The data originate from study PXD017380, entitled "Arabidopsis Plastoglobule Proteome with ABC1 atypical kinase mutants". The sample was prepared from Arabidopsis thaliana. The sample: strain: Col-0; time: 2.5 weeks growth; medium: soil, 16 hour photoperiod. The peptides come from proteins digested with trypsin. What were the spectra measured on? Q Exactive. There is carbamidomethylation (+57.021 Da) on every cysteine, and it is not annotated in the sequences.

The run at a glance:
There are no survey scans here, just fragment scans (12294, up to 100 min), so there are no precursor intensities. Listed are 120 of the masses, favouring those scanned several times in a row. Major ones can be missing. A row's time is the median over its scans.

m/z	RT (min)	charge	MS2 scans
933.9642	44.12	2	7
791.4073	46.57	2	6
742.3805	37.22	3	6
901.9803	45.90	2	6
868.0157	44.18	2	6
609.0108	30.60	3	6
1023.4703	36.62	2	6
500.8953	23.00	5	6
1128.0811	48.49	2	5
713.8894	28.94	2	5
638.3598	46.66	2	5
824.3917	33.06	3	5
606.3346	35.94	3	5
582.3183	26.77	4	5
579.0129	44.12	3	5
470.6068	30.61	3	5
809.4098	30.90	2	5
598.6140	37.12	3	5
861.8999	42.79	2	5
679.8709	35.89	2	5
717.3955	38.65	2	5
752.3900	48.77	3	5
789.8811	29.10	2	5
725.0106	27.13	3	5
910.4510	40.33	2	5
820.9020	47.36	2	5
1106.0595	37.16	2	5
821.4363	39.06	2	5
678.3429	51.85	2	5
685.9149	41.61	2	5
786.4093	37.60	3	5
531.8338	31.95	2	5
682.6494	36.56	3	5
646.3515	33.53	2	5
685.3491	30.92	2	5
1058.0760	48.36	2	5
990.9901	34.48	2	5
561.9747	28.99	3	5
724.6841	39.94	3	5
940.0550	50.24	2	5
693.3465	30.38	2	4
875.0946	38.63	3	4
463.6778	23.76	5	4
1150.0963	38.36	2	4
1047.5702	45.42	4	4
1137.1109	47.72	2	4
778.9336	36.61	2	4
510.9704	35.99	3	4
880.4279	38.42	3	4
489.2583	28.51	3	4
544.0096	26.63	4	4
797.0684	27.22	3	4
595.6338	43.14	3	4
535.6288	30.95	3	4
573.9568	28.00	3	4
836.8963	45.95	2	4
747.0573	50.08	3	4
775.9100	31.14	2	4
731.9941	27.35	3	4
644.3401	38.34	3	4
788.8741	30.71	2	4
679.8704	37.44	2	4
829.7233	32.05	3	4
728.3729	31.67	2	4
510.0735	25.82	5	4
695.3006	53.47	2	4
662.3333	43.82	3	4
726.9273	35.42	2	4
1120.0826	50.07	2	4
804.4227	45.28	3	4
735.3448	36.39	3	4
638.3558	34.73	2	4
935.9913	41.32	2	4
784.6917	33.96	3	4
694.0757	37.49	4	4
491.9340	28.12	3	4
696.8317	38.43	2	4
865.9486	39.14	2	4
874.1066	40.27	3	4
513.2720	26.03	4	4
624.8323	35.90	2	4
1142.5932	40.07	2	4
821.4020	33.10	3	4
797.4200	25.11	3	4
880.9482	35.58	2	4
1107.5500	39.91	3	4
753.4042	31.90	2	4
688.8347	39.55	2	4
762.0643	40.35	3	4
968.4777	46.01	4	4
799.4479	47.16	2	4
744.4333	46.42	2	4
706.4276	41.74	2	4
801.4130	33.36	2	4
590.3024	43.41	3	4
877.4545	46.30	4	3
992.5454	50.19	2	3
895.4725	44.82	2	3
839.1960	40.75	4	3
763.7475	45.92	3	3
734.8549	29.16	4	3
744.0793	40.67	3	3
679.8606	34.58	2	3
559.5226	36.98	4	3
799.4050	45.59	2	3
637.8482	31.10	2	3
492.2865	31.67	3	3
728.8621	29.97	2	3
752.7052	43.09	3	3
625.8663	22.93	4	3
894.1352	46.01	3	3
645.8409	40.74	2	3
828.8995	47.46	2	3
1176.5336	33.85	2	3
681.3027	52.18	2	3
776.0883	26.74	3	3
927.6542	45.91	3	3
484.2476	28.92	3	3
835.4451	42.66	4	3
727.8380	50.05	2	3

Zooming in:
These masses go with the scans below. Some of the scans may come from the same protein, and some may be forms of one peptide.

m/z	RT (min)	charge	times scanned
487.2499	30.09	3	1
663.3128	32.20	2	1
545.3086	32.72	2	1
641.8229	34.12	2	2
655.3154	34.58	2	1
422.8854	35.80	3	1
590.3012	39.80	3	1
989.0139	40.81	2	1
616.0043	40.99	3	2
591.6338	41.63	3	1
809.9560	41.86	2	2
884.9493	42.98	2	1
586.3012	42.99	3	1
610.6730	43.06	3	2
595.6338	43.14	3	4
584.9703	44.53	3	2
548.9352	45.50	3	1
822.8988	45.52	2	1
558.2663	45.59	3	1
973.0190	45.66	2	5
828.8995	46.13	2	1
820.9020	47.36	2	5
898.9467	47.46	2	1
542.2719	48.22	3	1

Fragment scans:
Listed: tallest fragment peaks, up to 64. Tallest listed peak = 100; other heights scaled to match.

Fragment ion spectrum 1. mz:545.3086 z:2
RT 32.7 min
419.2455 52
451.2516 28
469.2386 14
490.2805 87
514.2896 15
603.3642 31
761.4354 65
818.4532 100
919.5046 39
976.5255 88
Sequence: LGTGTGIAPFR 99%
Fragment assignments:
419.2455 52 y3
451.2516 28 y9-H2O++
469.2386 14 b6-H2O
490.2805 87 y4
514.2896 15 n/a
603.3642 31 y5
761.4354 65 y7
818.4532 100 y8
919.5046 39 y9
976.5255 88 y10

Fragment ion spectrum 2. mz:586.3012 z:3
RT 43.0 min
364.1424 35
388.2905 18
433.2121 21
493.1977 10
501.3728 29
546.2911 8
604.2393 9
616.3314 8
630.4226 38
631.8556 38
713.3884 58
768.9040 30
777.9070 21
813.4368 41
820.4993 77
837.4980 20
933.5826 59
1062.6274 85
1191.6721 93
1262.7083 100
Sequence: MAEYAEELW(+3.99)ELLKK 90%
Fragment assignments:
364.1424 35 n/a
388.2905 18 y3
433.2121 21 ELW(+3.99) internal
493.1977 10 EYAE internal
501.3728 29 y4
546.2911 8 n/a
604.2393 9 n/a
616.3314 8 n/a
630.4226 38 y5
631.8556 38 y10++
713.3884 58 y11++
768.9040 30 y12-H2O++
777.9070 21 y12++
813.4368 41 y13++
820.4993 77 y6
837.4980 20 n/a
933.5826 59 y7
1062.6274 85 y8
1191.6721 93 y9
1262.7083 100 y10

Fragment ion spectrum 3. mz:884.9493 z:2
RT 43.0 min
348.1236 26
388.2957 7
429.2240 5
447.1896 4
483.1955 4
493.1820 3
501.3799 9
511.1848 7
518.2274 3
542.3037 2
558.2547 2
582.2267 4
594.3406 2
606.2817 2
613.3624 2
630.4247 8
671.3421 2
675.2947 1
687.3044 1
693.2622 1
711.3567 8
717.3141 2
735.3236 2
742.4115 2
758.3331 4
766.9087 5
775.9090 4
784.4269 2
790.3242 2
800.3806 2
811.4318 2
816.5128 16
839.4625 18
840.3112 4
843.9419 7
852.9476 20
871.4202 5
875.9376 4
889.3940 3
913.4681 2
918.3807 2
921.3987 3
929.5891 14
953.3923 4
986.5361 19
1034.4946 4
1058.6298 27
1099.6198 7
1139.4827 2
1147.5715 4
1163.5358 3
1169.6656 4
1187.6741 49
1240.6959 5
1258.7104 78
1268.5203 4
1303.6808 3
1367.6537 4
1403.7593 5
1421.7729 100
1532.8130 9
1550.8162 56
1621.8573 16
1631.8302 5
Relative to scan 2, the neutral mass is about 12.00 Da heavier. Shared peaks include scan 2's y3, y4 and y5.
Sequence: M(+15.99)AEYAEELWELLKK 99%
Fragment assignments:
348.1236 26 b3
388.2957 7 y3
429.2240 5 n/a
447.1896 4 b4-CH4SO
483.1955 4 a4
493.1820 3 b4-H2O
501.3799 9 y4
511.1848 7 b4
518.2274 3 b5-CH4SO
542.3037 2 LWEL internal
558.2547 2 EELW internal
582.2267 4 b5
594.3406 2 y9++
606.2817 2 n/a
613.3624 2 n/a
630.4247 8 y5
671.3421 2 n/a
675.2947 1 n/a
687.3044 1 n/a
693.2622 1 b6-H2O
711.3567 8 n/a
717.3141 2 n/a
735.3236 2 n/a
742.4115 2 n/a
758.3331 4 n/a
766.9087 5 y12-H2O++
775.9090 4 y12++
784.4269 2 n/a
790.3242 2 n/a
800.3806 2 n/a
811.4318 2 y13++
816.5128 16 y6
839.4625 18 n/a
840.3112 4 b7
843.9419 7 n/a
852.9476 20 precursor-CH4SO++
871.4202 5 n/a
875.9376 4 precursor-H2O++
889.3940 3 b8-CH4SO
913.4681 2 n/a
918.3807 2 n/a
921.3987 3 n/a
929.5891 14 y7
953.3923 4 b8
986.5361 19 n/a
1034.4946 4 n/a
1058.6298 27 y8
1099.6198 7 n/a
1139.4827 2 b9
1147.5715 4 n/a
1163.5358 3 n/a
1169.6656 4 y9-H2O
1187.6741 49 y9
1240.6959 5 y10-H2O
1258.7104 78 y10
1268.5203 4 b10
1303.6808 3 n/a
1367.6537 4 n/a
1403.7593 5 y11-H2O
1421.7729 100 y11
1532.8130 9 y12-H2O
1550.8162 56 y12
1621.8573 16 y13
1631.8302 5 n/a

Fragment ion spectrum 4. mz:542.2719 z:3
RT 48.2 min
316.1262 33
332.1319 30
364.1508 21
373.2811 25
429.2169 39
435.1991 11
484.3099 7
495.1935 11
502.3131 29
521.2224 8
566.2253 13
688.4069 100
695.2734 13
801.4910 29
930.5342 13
Against scan 2, this peptide measures about 132.09 Da lighter. Moved by the same mass: that scan's y6 to 688.4069 (y5 here), y7 to 801.4910 (y6 here), y8 to 930.5342 (y7 here).
Sequence: MAEYAEELWELLK 99%
Fragment assignments:
316.1262 33 n/a
332.1319 30 b3
364.1508 21 AEY internal
373.2811 25 y3
429.2169 39 ELW internal
435.1991 11 n/a
484.3099 7 n/a
495.1935 11 b4
502.3131 29 n/a
521.2224 8 n/a
566.2253 13 b5
688.4069 100 y5
695.2734 13 b6
801.4910 29 y6
930.5342 13 y7

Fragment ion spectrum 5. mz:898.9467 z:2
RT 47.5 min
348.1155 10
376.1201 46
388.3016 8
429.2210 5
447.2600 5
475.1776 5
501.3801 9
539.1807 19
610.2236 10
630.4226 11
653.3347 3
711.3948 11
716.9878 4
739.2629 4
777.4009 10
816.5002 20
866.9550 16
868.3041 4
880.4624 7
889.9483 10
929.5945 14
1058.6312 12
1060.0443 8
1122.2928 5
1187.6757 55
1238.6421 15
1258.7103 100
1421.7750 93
Compared with scan 3, the neutral mass is about 27.99 Da heavier. Shared peaks include that scan's y4, y5, y6, y7, y8, y9, y10 and y11. Shifted by that mass: that scan's b3 to 376.1201, b4 to 539.1807, b5 to 610.2236, b7 to 868.3041.
Sequence: (+27.99)-M(+15.99)AEYAEELWELLKK 90%
Fragment assignments:
348.1155 10 n/a
376.1201 46 b3
388.3016 8 n/a
429.2210 5 n/a
447.2600 5 n/a
475.1776 5 n/a
501.3801 9 y4
539.1807 19 b4
610.2236 10 b5
630.4226 11 y5
653.3347 3 n/a
711.3948 11 y11++
716.9878 4 n/a
739.2629 4 b6
777.4009 10 n/a
816.5002 20 y6
866.9550 16 precursor-CH4SO++
868.3041 4 b7
880.4624 7 n/a
889.9483 10 precursor-H2O++
929.5945 14 y7
1058.6312 12 y8
1060.0443 8 n/a
1122.2928 5 n/a
1187.6757 55 y9
1238.6421 15 n/a
1258.7103 100 y10
1421.7750 93 y11

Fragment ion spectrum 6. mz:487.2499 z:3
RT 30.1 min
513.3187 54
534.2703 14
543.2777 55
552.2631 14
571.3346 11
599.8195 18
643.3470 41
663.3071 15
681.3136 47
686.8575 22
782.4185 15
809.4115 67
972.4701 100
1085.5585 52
Sequence: SSSLLYKEEFEK 99%
Fragment assignments:
513.3187 54 n/a
534.2703 14 y8-H2O++
543.2777 55 y8++
552.2631 14 y4
571.3346 11 n/a
599.8195 18 y9++
643.3470 41 y10++
663.3071 15 y5-H2O
681.3136 47 y5
686.8575 22 y11++
782.4185 15 n/a
809.4115 67 y6
972.4701 100 y7
1085.5585 52 y8

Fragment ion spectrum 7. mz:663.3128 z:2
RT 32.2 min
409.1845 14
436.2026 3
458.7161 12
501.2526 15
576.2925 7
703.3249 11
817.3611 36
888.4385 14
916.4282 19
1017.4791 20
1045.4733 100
Sequence: RSEQW(+15.99)NVEVY 40%
Fragment assignments:
409.1845 14 b6++
436.2026 3 n/a
458.7161 12 b7++
501.2526 15 n/a
576.2925 7 n/a
703.3249 11 b5
817.3611 36 b6
888.4385 14 a7
916.4282 19 b7
1017.4791 20 a8
1045.4733 100 b8

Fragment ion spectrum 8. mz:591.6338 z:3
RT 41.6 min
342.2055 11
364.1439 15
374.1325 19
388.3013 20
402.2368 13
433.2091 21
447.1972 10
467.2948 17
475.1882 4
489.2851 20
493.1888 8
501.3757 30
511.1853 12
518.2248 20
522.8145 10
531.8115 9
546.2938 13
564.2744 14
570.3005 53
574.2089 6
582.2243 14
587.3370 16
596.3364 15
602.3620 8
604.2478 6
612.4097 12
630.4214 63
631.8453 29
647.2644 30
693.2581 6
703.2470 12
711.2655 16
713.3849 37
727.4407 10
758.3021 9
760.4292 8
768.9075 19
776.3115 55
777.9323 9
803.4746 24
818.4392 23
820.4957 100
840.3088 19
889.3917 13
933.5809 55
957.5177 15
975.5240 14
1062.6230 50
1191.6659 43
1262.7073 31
Against scan 3, the neutral mass is about 4.00 Da heavier. Recurring here: scan 3's b4, b5, b7, y4 and y5. Moved by the same mass, divided by the ion's charge: that scan's y6 to 820.4957, y7 to 933.5809, y8 to 1062.6230, y9 to 1191.6659, y9++ to 596.3364.
Sequence: M(+15.99)AEYAEELW(+3.99)ELLKK 90%
Fragment assignments:
342.2055 11 n/a
364.1439 15 n/a
374.1325 19 n/a
388.3013 20 n/a
402.2368 13 y6-NH3++
433.2091 21 ELW(+3.99) internal
447.1972 10 n/a
467.2948 17 y7++
475.1882 4 n/a
489.2851 20 n/a
493.1888 8 n/a
501.3757 30 y4
511.1853 12 b4
518.2248 20 b5-CH4SO
522.8145 10 y8-H2O++
531.8115 9 y8++
546.2938 13 LW(+3.99)EL internal
564.2744 14 n/a
570.3005 53 precursor-CH4SO+++
574.2089 6 n/a
582.2243 14 b5
587.3370 16 y9-H2O++
596.3364 15 y9++
602.3620 8 n/a
604.2478 6 n/a
612.4097 12 y5-H2O
630.4214 63 y5
631.8453 29 y10++
647.2644 30 b6-CH4SO
693.2581 6 b6-H2O
703.2470 12 n/a
711.2655 16 b6
713.3849 37 y11++
727.4407 10 n/a
758.3021 9 n/a
760.4292 8 n/a
768.9075 19 y12-H2O++
776.3115 55 b7-CH4SO
777.9323 9 n/a
803.4746 24 y6-NH3
818.4392 23 n/a
820.4957 100 y6
840.3088 19 b7
889.3917 13 b8-CH4SO
933.5809 55 y7
957.5177 15 n/a
975.5240 14 n/a
1062.6230 50 y8
1191.6659 43 y9
1262.7073 31 y10

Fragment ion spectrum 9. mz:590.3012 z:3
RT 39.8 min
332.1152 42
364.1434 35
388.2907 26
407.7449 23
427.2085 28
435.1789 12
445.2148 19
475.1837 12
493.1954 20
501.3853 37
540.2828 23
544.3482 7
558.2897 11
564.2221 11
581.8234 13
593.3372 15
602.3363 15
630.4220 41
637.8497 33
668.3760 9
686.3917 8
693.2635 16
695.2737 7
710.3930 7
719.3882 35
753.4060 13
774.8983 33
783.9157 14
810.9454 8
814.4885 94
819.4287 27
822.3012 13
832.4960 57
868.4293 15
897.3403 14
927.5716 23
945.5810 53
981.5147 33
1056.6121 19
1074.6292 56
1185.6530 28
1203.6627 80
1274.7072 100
Relative to scan 2, this peptide measures about 12.00 Da heavier. Shared peaks include scan 2's y3 and y5. Moved by the same mass: scan 2's y6 to 832.4960, y7 to 945.5810, y8 to 1074.6292, y9 to 1203.6627, y10 to 1274.7072.
Sequence: MAEYAEELW(+15.99)ELLKK 90%
Fragment assignments:
332.1152 42 n/a
364.1434 35 n/a
388.2907 26 y3
407.7449 23 y6-H2O++
427.2085 28 n/a
435.1789 12 n/a
445.2148 19 n/a
475.1837 12 n/a
493.1954 20 EYAE internal
501.3853 37 n/a
540.2828 23 n/a
544.3482 7 n/a
558.2897 11 n/a
564.2221 11 n/a
581.8234 13 n/a
593.3372 15 y9-H2O++
602.3363 15 y9++
630.4220 41 y5
637.8497 33 y10++
668.3760 9 n/a
686.3917 8 n/a
693.2635 16 n/a
695.2737 7 b6
710.3930 7 n/a
719.3882 35 y11++
753.4060 13 n/a
774.8983 33 y12-H2O++
783.9157 14 y12++
810.9454 8 n/a
814.4885 94 y6-H2O
819.4287 27 y13++
822.3012 13 n/a
832.4960 57 y6
868.4293 15 n/a
897.3403 14 n/a
927.5716 23 y7-H2O
945.5810 53 y7
981.5147 33 n/a
1056.6121 19 y8-H2O
1074.6292 56 y8
1185.6530 28 y9-H2O
1203.6627 80 y9
1274.7072 100 y10

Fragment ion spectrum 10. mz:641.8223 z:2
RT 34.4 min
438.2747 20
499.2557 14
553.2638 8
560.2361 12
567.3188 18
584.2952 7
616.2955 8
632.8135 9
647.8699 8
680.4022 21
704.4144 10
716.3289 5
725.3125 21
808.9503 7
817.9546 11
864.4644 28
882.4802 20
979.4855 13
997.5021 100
Sequence: DGIDW(+15.99)LEYKK 90%
Fragment assignments:
438.2747 20 y3
499.2557 14 y7++
553.2638 8 n/a
560.2361 12 DW(+15.99)LE internal
567.3188 18 y4
584.2952 7 n/a
616.2955 8 n/a
632.8135 9 precursor-H2O++
647.8699 8 n/a
680.4022 21 y5
704.4144 10 n/a
716.3289 5 b6
725.3125 21 n/a
808.9503 7 n/a
817.9546 11 n/a
864.4644 28 y6-H2O
882.4802 20 y6
979.4855 13 y7-H2O
997.5021 100 y7

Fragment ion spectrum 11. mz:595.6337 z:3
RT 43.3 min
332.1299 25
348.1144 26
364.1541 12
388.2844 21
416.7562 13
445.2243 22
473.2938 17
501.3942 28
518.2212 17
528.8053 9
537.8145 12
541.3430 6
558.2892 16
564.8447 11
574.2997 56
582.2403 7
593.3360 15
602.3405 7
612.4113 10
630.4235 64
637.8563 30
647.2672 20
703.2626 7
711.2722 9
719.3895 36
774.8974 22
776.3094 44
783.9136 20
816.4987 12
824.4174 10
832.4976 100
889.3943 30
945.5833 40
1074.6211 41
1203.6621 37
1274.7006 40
Against scan 3, the neutral mass is about 16.00 Da heavier. Shared peaks include that scan's y5. Moved by the same mass, divided by the ion's charge: that scan's y6 to 832.4976, y7 to 945.5833, y8 to 1074.6211, y9 to 1203.6621, y9++ to 602.3405.
Sequence: M(+15.99)AEYAEELW(+15.99)ELLKK 90%
Fragment assignments:
332.1299 25 n/a
348.1144 26 n/a
364.1541 12 AEY internal
388.2844 21 y3
416.7562 13 y6++
445.2243 22 n/a
473.2938 17 y7++
501.3942 28 n/a
518.2212 17 n/a
528.8053 9 y8-H2O++
537.8145 12 y8++
541.3430 6 n/a
558.2892 16 n/a
564.8447 11 n/a
574.2997 56 precursor-CH4SO+++
582.2403 7 n/a
593.3360 15 y9-H2O++
602.3405 7 y9++
612.4113 10 y5-H2O
630.4235 64 y5
637.8563 30 y10++
647.2672 20 b6-CH4SO
703.2626 7 n/a
711.2722 9 b6
719.3895 36 y11++
774.8974 22 y12-H2O++
776.3094 44 b7-CH4SO
783.9136 20 y12++
816.4987 12 n/a
824.4174 10 n/a
832.4976 100 y6
889.3943 30 b8-CH4SO
945.5833 40 y7
1074.6211 41 y8
1203.6621 37 y9
1274.7006 40 y10

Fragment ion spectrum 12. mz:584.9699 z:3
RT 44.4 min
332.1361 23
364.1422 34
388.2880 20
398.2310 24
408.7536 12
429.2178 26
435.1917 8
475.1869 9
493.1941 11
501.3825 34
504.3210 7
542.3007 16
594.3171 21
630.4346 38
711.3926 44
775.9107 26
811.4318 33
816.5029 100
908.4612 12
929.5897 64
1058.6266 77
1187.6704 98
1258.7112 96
Compared with scan 2, the neutral mass is about 3.99 Da lighter. Recurring here: scan 2's y3 and y4. Moved by the same mass: that scan's y6 to 816.5029, y7 to 929.5897, y8 to 1058.6266, y9 to 1187.6704, y10 to 1258.7112.
Sequence: MAEYAEELWELLKK 99%
Fragment assignments:
332.1361 23 n/a
364.1422 34 n/a
388.2880 20 y3
398.2310 24 n/a
408.7536 12 y6++
429.2178 26 ELW internal
435.1917 8 AEYA internal
475.1869 9 n/a
493.1941 11 EYAE internal
501.3825 34 y4
504.3210 7 n/a
542.3007 16 LWEL internal
594.3171 21 n/a
630.4346 38 n/a
711.3926 44 y11++
775.9107 26 y12++
811.4318 33 y13++
816.5029 100 y6
908.4612 12 n/a
929.5897 64 y7
1058.6266 77 y8
1187.6704 98 y9
1258.7112 96 y10

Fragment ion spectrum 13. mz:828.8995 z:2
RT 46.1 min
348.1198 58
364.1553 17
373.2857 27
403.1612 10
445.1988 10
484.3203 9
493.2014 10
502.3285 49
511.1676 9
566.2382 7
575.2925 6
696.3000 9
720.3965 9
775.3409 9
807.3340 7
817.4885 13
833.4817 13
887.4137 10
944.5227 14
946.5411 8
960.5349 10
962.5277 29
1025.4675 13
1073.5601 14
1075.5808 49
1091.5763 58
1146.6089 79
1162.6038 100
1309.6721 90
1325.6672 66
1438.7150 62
Compared with scan 3, this peptide measures about 112.10 Da lighter. Recurring here: that scan's b3. Shifted by that mass: scan 3's y7 to 817.4885 (y6 here), y8 to 946.5411 (y7 here), y9 to 1075.5808 (y8 here), y10 to 1146.6089 (y9 here), y11 to 1309.6721 (y10 here).
Sequence: M(+15.99)AEYAEELW(+15.99)ELLK 75%
Fragment assignments:
348.1198 58 b3
364.1553 17 AEY internal
373.2857 27 y3
403.1612 10 n/a
445.1988 10 n/a
484.3203 9 y4-H2O
493.2014 10 n/a
502.3285 49 y4
511.1676 9 n/a
566.2382 7 n/a
575.2925 6 n/a
696.3000 9 n/a
720.3965 9 n/a
775.3409 9 n/a
807.3340 7 n/a
817.4885 13 y6
833.4817 13 n/a
887.4137 10 n/a
944.5227 14 n/a
946.5411 8 y7
960.5349 10 n/a
962.5277 29 n/a
1025.4675 13 n/a
1073.5601 14 n/a
1075.5808 49 y8
1091.5763 58 n/a
1146.6089 79 y9
1162.6038 100 n/a
1309.6721 90 y10
1325.6672 66 n/a
1438.7150 62 y11

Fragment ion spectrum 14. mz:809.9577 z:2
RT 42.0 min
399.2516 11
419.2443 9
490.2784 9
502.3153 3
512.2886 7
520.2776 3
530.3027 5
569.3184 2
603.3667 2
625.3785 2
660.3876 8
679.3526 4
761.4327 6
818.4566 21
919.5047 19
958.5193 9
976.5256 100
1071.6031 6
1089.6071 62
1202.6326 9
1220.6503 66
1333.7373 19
Compared with scan 1, the neutral mass is about 529.30 Da heavier. Shared peaks include scan 1's y3, y4, y5, y7, y8, y9 and y10.
Sequence: ATIIMLGTGTGIAPFR 99%
Fragment assignments:
399.2516 11 n/a
419.2443 9 y3
490.2784 9 y4
502.3153 3 n/a
512.2886 7 b5-H2O
520.2776 3 n/a
530.3027 5 b5
569.3184 2 n/a
603.3667 2 y5
625.3785 2 b6-H2O
660.3876 8 y6
679.3526 4 n/a
761.4327 6 y7
818.4566 21 y8
919.5047 19 y9
958.5193 9 y10-H2O
976.5256 100 y10
1071.6031 6 y11-H2O
1089.6071 62 y11
1202.6326 9 y12-H2O
1220.6503 66 y12
1333.7373 19 y13

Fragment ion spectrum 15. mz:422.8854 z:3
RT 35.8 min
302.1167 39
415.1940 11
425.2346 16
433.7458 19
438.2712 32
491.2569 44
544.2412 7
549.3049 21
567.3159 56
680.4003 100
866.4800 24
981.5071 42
Relative to scan 10, the neutral mass is about 16.00 Da lighter. Recurring here: scan 10's y3, y4 and y5. Moved by the same mass, divided by the ion's charge: scan 10's y6 to 866.4800, y7 to 981.5071, y7++ to 491.2569.
Sequence: DGIDWLEYKK 99%
Fragment assignments:
302.1167 39 DW internal
415.1940 11 n/a
425.2346 16 y6-NH3++
433.7458 19 y6++
438.2712 32 y3
491.2569 44 y7++
544.2412 7 DWLE internal
549.3049 21 y4-H2O
567.3159 56 y4
680.4003 100 y5
866.4800 24 y6
981.5071 42 y7

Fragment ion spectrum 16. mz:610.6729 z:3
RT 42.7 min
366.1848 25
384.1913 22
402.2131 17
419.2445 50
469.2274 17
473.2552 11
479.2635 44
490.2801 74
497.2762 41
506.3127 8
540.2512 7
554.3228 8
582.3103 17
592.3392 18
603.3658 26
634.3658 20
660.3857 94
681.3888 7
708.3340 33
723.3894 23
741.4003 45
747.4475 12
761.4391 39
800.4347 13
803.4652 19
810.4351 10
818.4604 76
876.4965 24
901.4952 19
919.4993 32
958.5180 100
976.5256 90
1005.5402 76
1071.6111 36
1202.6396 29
Relative to scan 14, the neutral mass is about 211.10 Da heavier. The peaks in common include scan 14's y3, y4, y5, y6, y7, y8, y9 and y10. Shifted by that mass: that scan's b5 to 741.4003 (b7 here).
Sequence: PNATIIMLGTGTGIAPFR 99%
Fragment assignments:
366.1848 25 b4-H2O
384.1913 22 b4
402.2131 17 y3-NH3
419.2445 50 y3
469.2274 17 n/a
473.2552 11 y4-NH3
479.2635 44 b5-H2O
490.2801 74 y4
497.2762 41 b5
506.3127 8 n/a
540.2512 7 n/a
554.3228 8 n/a
582.3103 17 n/a
592.3392 18 b6-H2O
603.3658 26 y5
634.3658 20 n/a
660.3857 94 y6
681.3888 7 n/a
708.3340 33 n/a
723.3894 23 b7-H2O
741.4003 45 b7
747.4475 12 n/a
761.4391 39 y7
800.4347 13 y8-H2O
803.4652 19 n/a
810.4351 10 n/a
818.4604 76 y8
876.4965 24 n/a
901.4952 19 y9-H2O
919.4993 32 y9
958.5180 100 y10-H2O
976.5256 90 y10
1005.5402 76 n/a
1071.6111 36 y11-H2O
1202.6396 29 y12-H2O

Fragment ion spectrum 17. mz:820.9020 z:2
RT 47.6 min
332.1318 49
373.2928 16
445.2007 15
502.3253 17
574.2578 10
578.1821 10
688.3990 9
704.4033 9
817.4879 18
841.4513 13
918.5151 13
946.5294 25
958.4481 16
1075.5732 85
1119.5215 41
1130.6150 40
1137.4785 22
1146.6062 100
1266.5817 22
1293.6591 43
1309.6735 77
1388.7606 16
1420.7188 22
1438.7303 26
Compared with scan 4, the neutral mass is about 16.00 Da heavier. The peaks in common include that scan's b3. Moved by the same mass: scan 4's y5 to 704.4033, y6 to 817.4879, y7 to 946.5294.
Sequence: MAEYAEELW(+15.99)ELLK 75%
Fragment assignments:
332.1318 49 b3
373.2928 16 n/a
445.2007 15 n/a
502.3253 17 y4
574.2578 10 EELW(+15.99) internal
578.1821 10 n/a
688.3990 9 n/a
704.4033 9 y5
817.4879 18 y6
841.4513 13 n/a
918.5151 13 n/a
946.5294 25 y7
958.4481 16 n/a
1075.5732 85 y8
1119.5215 41 n/a
1130.6150 40 n/a
1137.4785 22 n/a
1146.6062 100 y9
1266.5817 22 n/a
1293.6591 43 n/a
1309.6735 77 y10
1388.7606 16 n/a
1420.7188 22 y11-H2O
1438.7303 26 y11

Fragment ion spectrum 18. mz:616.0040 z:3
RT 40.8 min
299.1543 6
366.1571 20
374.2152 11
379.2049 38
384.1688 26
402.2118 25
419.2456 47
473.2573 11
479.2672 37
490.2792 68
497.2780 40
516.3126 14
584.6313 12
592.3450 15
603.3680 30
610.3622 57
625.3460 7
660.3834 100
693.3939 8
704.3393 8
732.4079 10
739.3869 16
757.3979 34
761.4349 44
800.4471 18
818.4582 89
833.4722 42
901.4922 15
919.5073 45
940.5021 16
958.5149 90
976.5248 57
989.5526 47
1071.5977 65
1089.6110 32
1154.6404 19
Compared with scan 16, this peptide measures about 15.99 Da heavier. Recurring here: that scan's y3, y4, y5, y6, y7, y8, y9 and y10. Shifted by that mass: that scan's b7 to 757.3979.
Sequence: PNATIIM(+15.99)LGTGTGIAPFR 99%
Fragment assignments:
299.1543 6 n/a
366.1571 20 n/a
374.2152 11 IIM(+15.99) internal
379.2049 38 n/a
384.1688 26 n/a
402.2118 25 y3-NH3
419.2456 47 y3
473.2573 11 y4-NH3
479.2672 37 b5-H2O
490.2792 68 y4
497.2780 40 b5
516.3126 14 n/a
584.6313 12 n/a
592.3450 15 b6-H2O
603.3680 30 y5
610.3622 57 b6
625.3460 7 n/a
660.3834 100 y6
693.3939 8 b7-CH4SO
704.3393 8 n/a
732.4079 10 n/a
739.3869 16 b7-H2O
757.3979 34 b7
761.4349 44 y7
800.4471 18 y8-H2O
818.4582 89 y8
833.4722 42 n/a
901.4922 15 y9-H2O
919.5073 45 y9
940.5021 16 n/a
958.5149 90 y10-H2O
976.5248 57 y10
989.5526 47 n/a
1071.5977 65 y11-H2O
1089.6110 32 y11
1154.6404 19 n/a

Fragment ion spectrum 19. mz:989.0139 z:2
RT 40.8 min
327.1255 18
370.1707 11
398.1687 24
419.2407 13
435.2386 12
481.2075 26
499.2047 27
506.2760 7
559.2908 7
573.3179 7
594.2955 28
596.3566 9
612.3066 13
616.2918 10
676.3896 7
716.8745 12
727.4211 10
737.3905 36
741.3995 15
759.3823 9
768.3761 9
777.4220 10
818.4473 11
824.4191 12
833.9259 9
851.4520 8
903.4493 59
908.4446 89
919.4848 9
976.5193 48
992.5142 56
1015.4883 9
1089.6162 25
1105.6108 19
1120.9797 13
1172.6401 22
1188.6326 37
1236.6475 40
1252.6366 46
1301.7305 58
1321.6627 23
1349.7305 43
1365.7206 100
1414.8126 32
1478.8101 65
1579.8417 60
Sequence: DPNATIIM(+15.99)LGTGTGIAP(+15.99)FR 65%
Fragment assignments:
327.1255 18 b3
370.1707 11 a4
398.1687 24 b4
419.2407 13 n/a
435.2386 12 y3
481.2075 26 b5-H2O
499.2047 27 n/a
506.2760 7 y4
559.2908 7 n/a
573.3179 7 n/a
594.2955 28 b6-H2O
596.3566 9 n/a
612.3066 13 b6
616.2918 10 n/a
676.3896 7 y6
716.8745 12 n/a
727.4211 10 n/a
737.3905 36 n/a
741.3995 15 n/a
759.3823 9 n/a
768.3761 9 n/a
777.4220 10 y7
818.4473 11 n/a
824.4191 12 n/a
833.9259 9 n/a
851.4520 8 n/a
903.4493 59 n/a
908.4446 89 n/a
919.4848 9 n/a
976.5193 48 n/a
992.5142 56 y10
1015.4883 9 n/a
1089.6162 25 n/a
1105.6108 19 y11
1120.9797 13 n/a
1172.6401 22 n/a
1188.6326 37 n/a
1236.6475 40 n/a
1252.6366 46 y12
1301.7305 58 y13-CH4SO
1321.6627 23 n/a
1349.7305 43 n/a
1365.7206 100 y13
1414.8126 32 y14-CH4SO
1478.8101 65 y14
1579.8417 60 y15

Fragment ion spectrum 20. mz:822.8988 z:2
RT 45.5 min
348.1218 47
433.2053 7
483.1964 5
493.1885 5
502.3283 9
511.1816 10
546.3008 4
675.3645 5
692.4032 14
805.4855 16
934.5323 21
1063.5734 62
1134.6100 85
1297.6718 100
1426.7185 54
Relative to scan 8, the neutral mass is about 128.10 Da lighter. Recurring here: scan 8's b4. Moved by the same mass: that scan's y5 to 502.3283 (y4 here), y6 to 692.4032 (y5 here), y7 to 805.4855 (y6 here), y8 to 934.5323 (y7 here), y9 to 1063.5734 (y8 here).
Sequence: M(+15.99)AEYAEELW(+3.99)ELLK 90%
Fragment assignments:
348.1218 47 b3
433.2053 7 n/a
483.1964 5 a4
493.1885 5 n/a
502.3283 9 y4
511.1816 10 b4
546.3008 4 n/a
675.3645 5 y5-NH3
692.4032 14 y5
805.4855 16 y6
934.5323 21 y7
1063.5734 62 y8
1134.6100 85 y9
1297.6718 100 y10
1426.7185 54 y11

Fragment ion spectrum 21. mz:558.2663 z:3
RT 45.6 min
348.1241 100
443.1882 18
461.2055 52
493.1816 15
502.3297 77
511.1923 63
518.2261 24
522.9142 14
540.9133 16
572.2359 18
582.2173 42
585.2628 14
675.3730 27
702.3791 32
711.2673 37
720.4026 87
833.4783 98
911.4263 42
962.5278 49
Against scan 20, the neutral mass is about 27.99 Da heavier. Recurring here: scan 20's b3, b4 and y4. Moved by the same mass: scan 20's y5 to 720.4026, y6 to 833.4783, y7 to 962.5278.
Sequence: M(+15.99)AEYAEELW(+31.99)ELLK 90%
Fragment assignments:
348.1241 100 b3
443.1882 18 n/a
461.2055 52 ELW(+31.99) internal
493.1816 15 b4-H2O
502.3297 77 y4
511.1923 63 b4
518.2261 24 b5-CH4SO
522.9142 14 n/a
540.9133 16 n/a
572.2359 18 n/a
582.2173 42 b5
585.2628 14 n/a
675.3730 27 n/a
702.3791 32 y5-H2O
711.2673 37 b6
720.4026 87 y5
833.4783 98 y6
911.4263 42 n/a
962.5278 49 y7

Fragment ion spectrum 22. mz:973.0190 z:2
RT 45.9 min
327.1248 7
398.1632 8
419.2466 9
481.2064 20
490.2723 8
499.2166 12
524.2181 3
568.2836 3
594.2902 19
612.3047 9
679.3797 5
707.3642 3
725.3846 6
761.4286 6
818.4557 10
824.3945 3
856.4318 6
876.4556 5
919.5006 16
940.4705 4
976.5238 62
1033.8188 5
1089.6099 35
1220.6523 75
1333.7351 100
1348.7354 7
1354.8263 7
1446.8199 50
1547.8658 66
Against scan 16, this peptide measures about 115.03 Da heavier. Recurring here: that scan's y3, y7, y8, y9 and y10. Shifted by that mass: scan 16's b4 to 499.2166 (b5 here), b5 to 612.3047 (b6 here), b7 to 856.4318 (b8 here).
Sequence: DPNATIIMLGTGTGIAPFR 99%
Fragment assignments:
327.1248 7 n/a
398.1632 8 b4
419.2466 9 y3
481.2064 20 b5-H2O
490.2723 8 n/a
499.2166 12 b5
524.2181 3 n/a
568.2836 3 n/a
594.2902 19 b6-H2O
612.3047 9 b6
679.3797 5 n/a
707.3642 3 n/a
725.3846 6 b7
761.4286 6 y7
818.4557 10 y8
824.3945 3 n/a
856.4318 6 b8
876.4556 5 n/a
919.5006 16 y9
940.4705 4 n/a
976.5238 62 y10
1033.8188 5 n/a
1089.6099 35 y11
1220.6523 75 y12
1333.7351 100 y13
1348.7354 7 n/a
1354.8263 7 n/a
1446.8199 50 y14
1547.8658 66 y15

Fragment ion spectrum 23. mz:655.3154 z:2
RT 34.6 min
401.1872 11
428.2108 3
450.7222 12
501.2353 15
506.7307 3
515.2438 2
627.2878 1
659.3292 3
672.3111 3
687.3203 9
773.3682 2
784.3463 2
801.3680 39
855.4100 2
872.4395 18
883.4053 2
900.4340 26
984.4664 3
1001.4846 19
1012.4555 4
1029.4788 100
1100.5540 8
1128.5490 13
Sequence: RSEQWNVEVY 99%
Fragment assignments:
401.1872 11 b6++
428.2108 3 n/a
450.7222 12 b7++
501.2353 15 n/a
506.7307 3 b8-NH3++
515.2438 2 b8++
627.2878 1 n/a
659.3292 3 a5
672.3111 3 n/a
687.3203 9 b5
773.3682 2 a6
784.3463 2 b6-NH3
801.3680 39 b6
855.4100 2 n/a
872.4395 18 a7
883.4053 2 b7-NH3
900.4340 26 b7
984.4664 3 n/a
1001.4846 19 a8
1012.4555 4 b8-NH3
1029.4788 100 b8
1100.5540 8 a9
1128.5490 13 b9

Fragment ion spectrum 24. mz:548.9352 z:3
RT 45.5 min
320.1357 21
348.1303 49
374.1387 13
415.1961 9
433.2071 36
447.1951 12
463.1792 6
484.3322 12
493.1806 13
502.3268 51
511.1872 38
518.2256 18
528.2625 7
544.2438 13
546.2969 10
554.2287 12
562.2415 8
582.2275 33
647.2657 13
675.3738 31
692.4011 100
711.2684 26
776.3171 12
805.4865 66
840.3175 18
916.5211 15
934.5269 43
Same neutral mass as scan 20, in a different charge state and at about the same time. Shared peaks include that scan's b4, y4, y5, y6 and y7.
Sequence: M(+15.99)AEYAEELW(+3.99)ELLK 90%
Fragment assignments:
320.1357 21 n/a
348.1303 49 n/a
374.1387 13 n/a
415.1961 9 n/a
433.2071 36 ELW(+3.99) internal
447.1951 12 n/a
463.1792 6 n/a
484.3322 12 n/a
493.1806 13 b4-H2O
502.3268 51 y4
511.1872 38 b4
518.2256 18 b5-CH4SO
528.2625 7 n/a
544.2438 13 n/a
546.2969 10 LW(+3.99)EL internal
554.2287 12 a5
562.2415 8 n/a
582.2275 33 b5
647.2657 13 b6-CH4SO
675.3738 31 y5-NH3
692.4011 100 y5
711.2684 26 b6
776.3171 12 b7-CH4SO
805.4865 66 y6
840.3175 18 b7
916.5211 15 y7-H2O
934.5269 43 y7

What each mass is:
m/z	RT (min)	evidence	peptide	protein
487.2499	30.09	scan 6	SSSLLYKEEFEK	LFNR1
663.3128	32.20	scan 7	RSEQW(+15.99)NVEVY (only a guess)	LFNR1, if the peptide is right
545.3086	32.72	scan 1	LGTGTGIAPFR	LFNR1
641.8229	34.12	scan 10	DGIDW(+15.99)LEYKK	LFNR1
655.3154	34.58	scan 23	RSEQWNVEVY	LFNR1
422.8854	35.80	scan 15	DGIDWLEYKK	LFNR1
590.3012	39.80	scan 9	MAEYAEELW(+15.99)ELLKK	LFNR1
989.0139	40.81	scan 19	DPNATIIM(+15.99)LGTGTGIAP(+15.99)FR (uncertain)	LFNR1, if the peptide is right
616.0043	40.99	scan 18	PNATIIM(+15.99)LGTGTGIAPFR	LFNR1
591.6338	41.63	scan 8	M(+15.99)AEYAEELW(+3.99)ELLKK	LFNR1
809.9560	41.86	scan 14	ATIIMLGTGTGIAPFR	LFNR1
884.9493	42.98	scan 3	M(+15.99)AEYAEELWELLKK	LFNR1
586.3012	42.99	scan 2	MAEYAEELW(+3.99)ELLKK	LFNR1
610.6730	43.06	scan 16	PNATIIMLGTGTGIAPFR	LFNR1
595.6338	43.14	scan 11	M(+15.99)AEYAEELW(+15.99)ELLKK	LFNR1
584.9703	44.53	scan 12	MAEYAEELWELLKK	LFNR1
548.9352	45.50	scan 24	M(+15.99)AEYAEELW(+3.99)ELLK	LFNR1
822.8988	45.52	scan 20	M(+15.99)AEYAEELW(+3.99)ELLK	LFNR1
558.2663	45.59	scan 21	M(+15.99)AEYAEELW(+31.99)ELLK	LFNR1
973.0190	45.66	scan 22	DPNATIIMLGTGTGIAPFR	LFNR1
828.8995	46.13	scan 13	M(+15.99)AEYAEELW(+15.99)ELLK (uncertain)	LFNR1, if the peptide is right
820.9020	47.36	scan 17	MAEYAEELW(+15.99)ELLK (uncertain)	LFNR1, if the peptide is right
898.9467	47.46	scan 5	(+27.99)-M(+15.99)AEYAEELWELLKK	LFNR1
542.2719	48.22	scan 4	MAEYAEELWELLK	LFNR1

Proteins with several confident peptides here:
- Scans 1, 2, 3, 4, 5, 6, 8, 9, 10, 11, 12, 14, 15, 16, 18, 20, 21, 22, 23 and 24: 9 peptides of Ferredoxin--NADP reductase, leaf isozyme 1, chloroplastic (LFNR1, Q9FKW6). These scans cover residues 206-224, 253-264, 297-310, 338-347 and 351-360 of its 360 residues. Scans 7, 13, 17 and 19 may belong here too.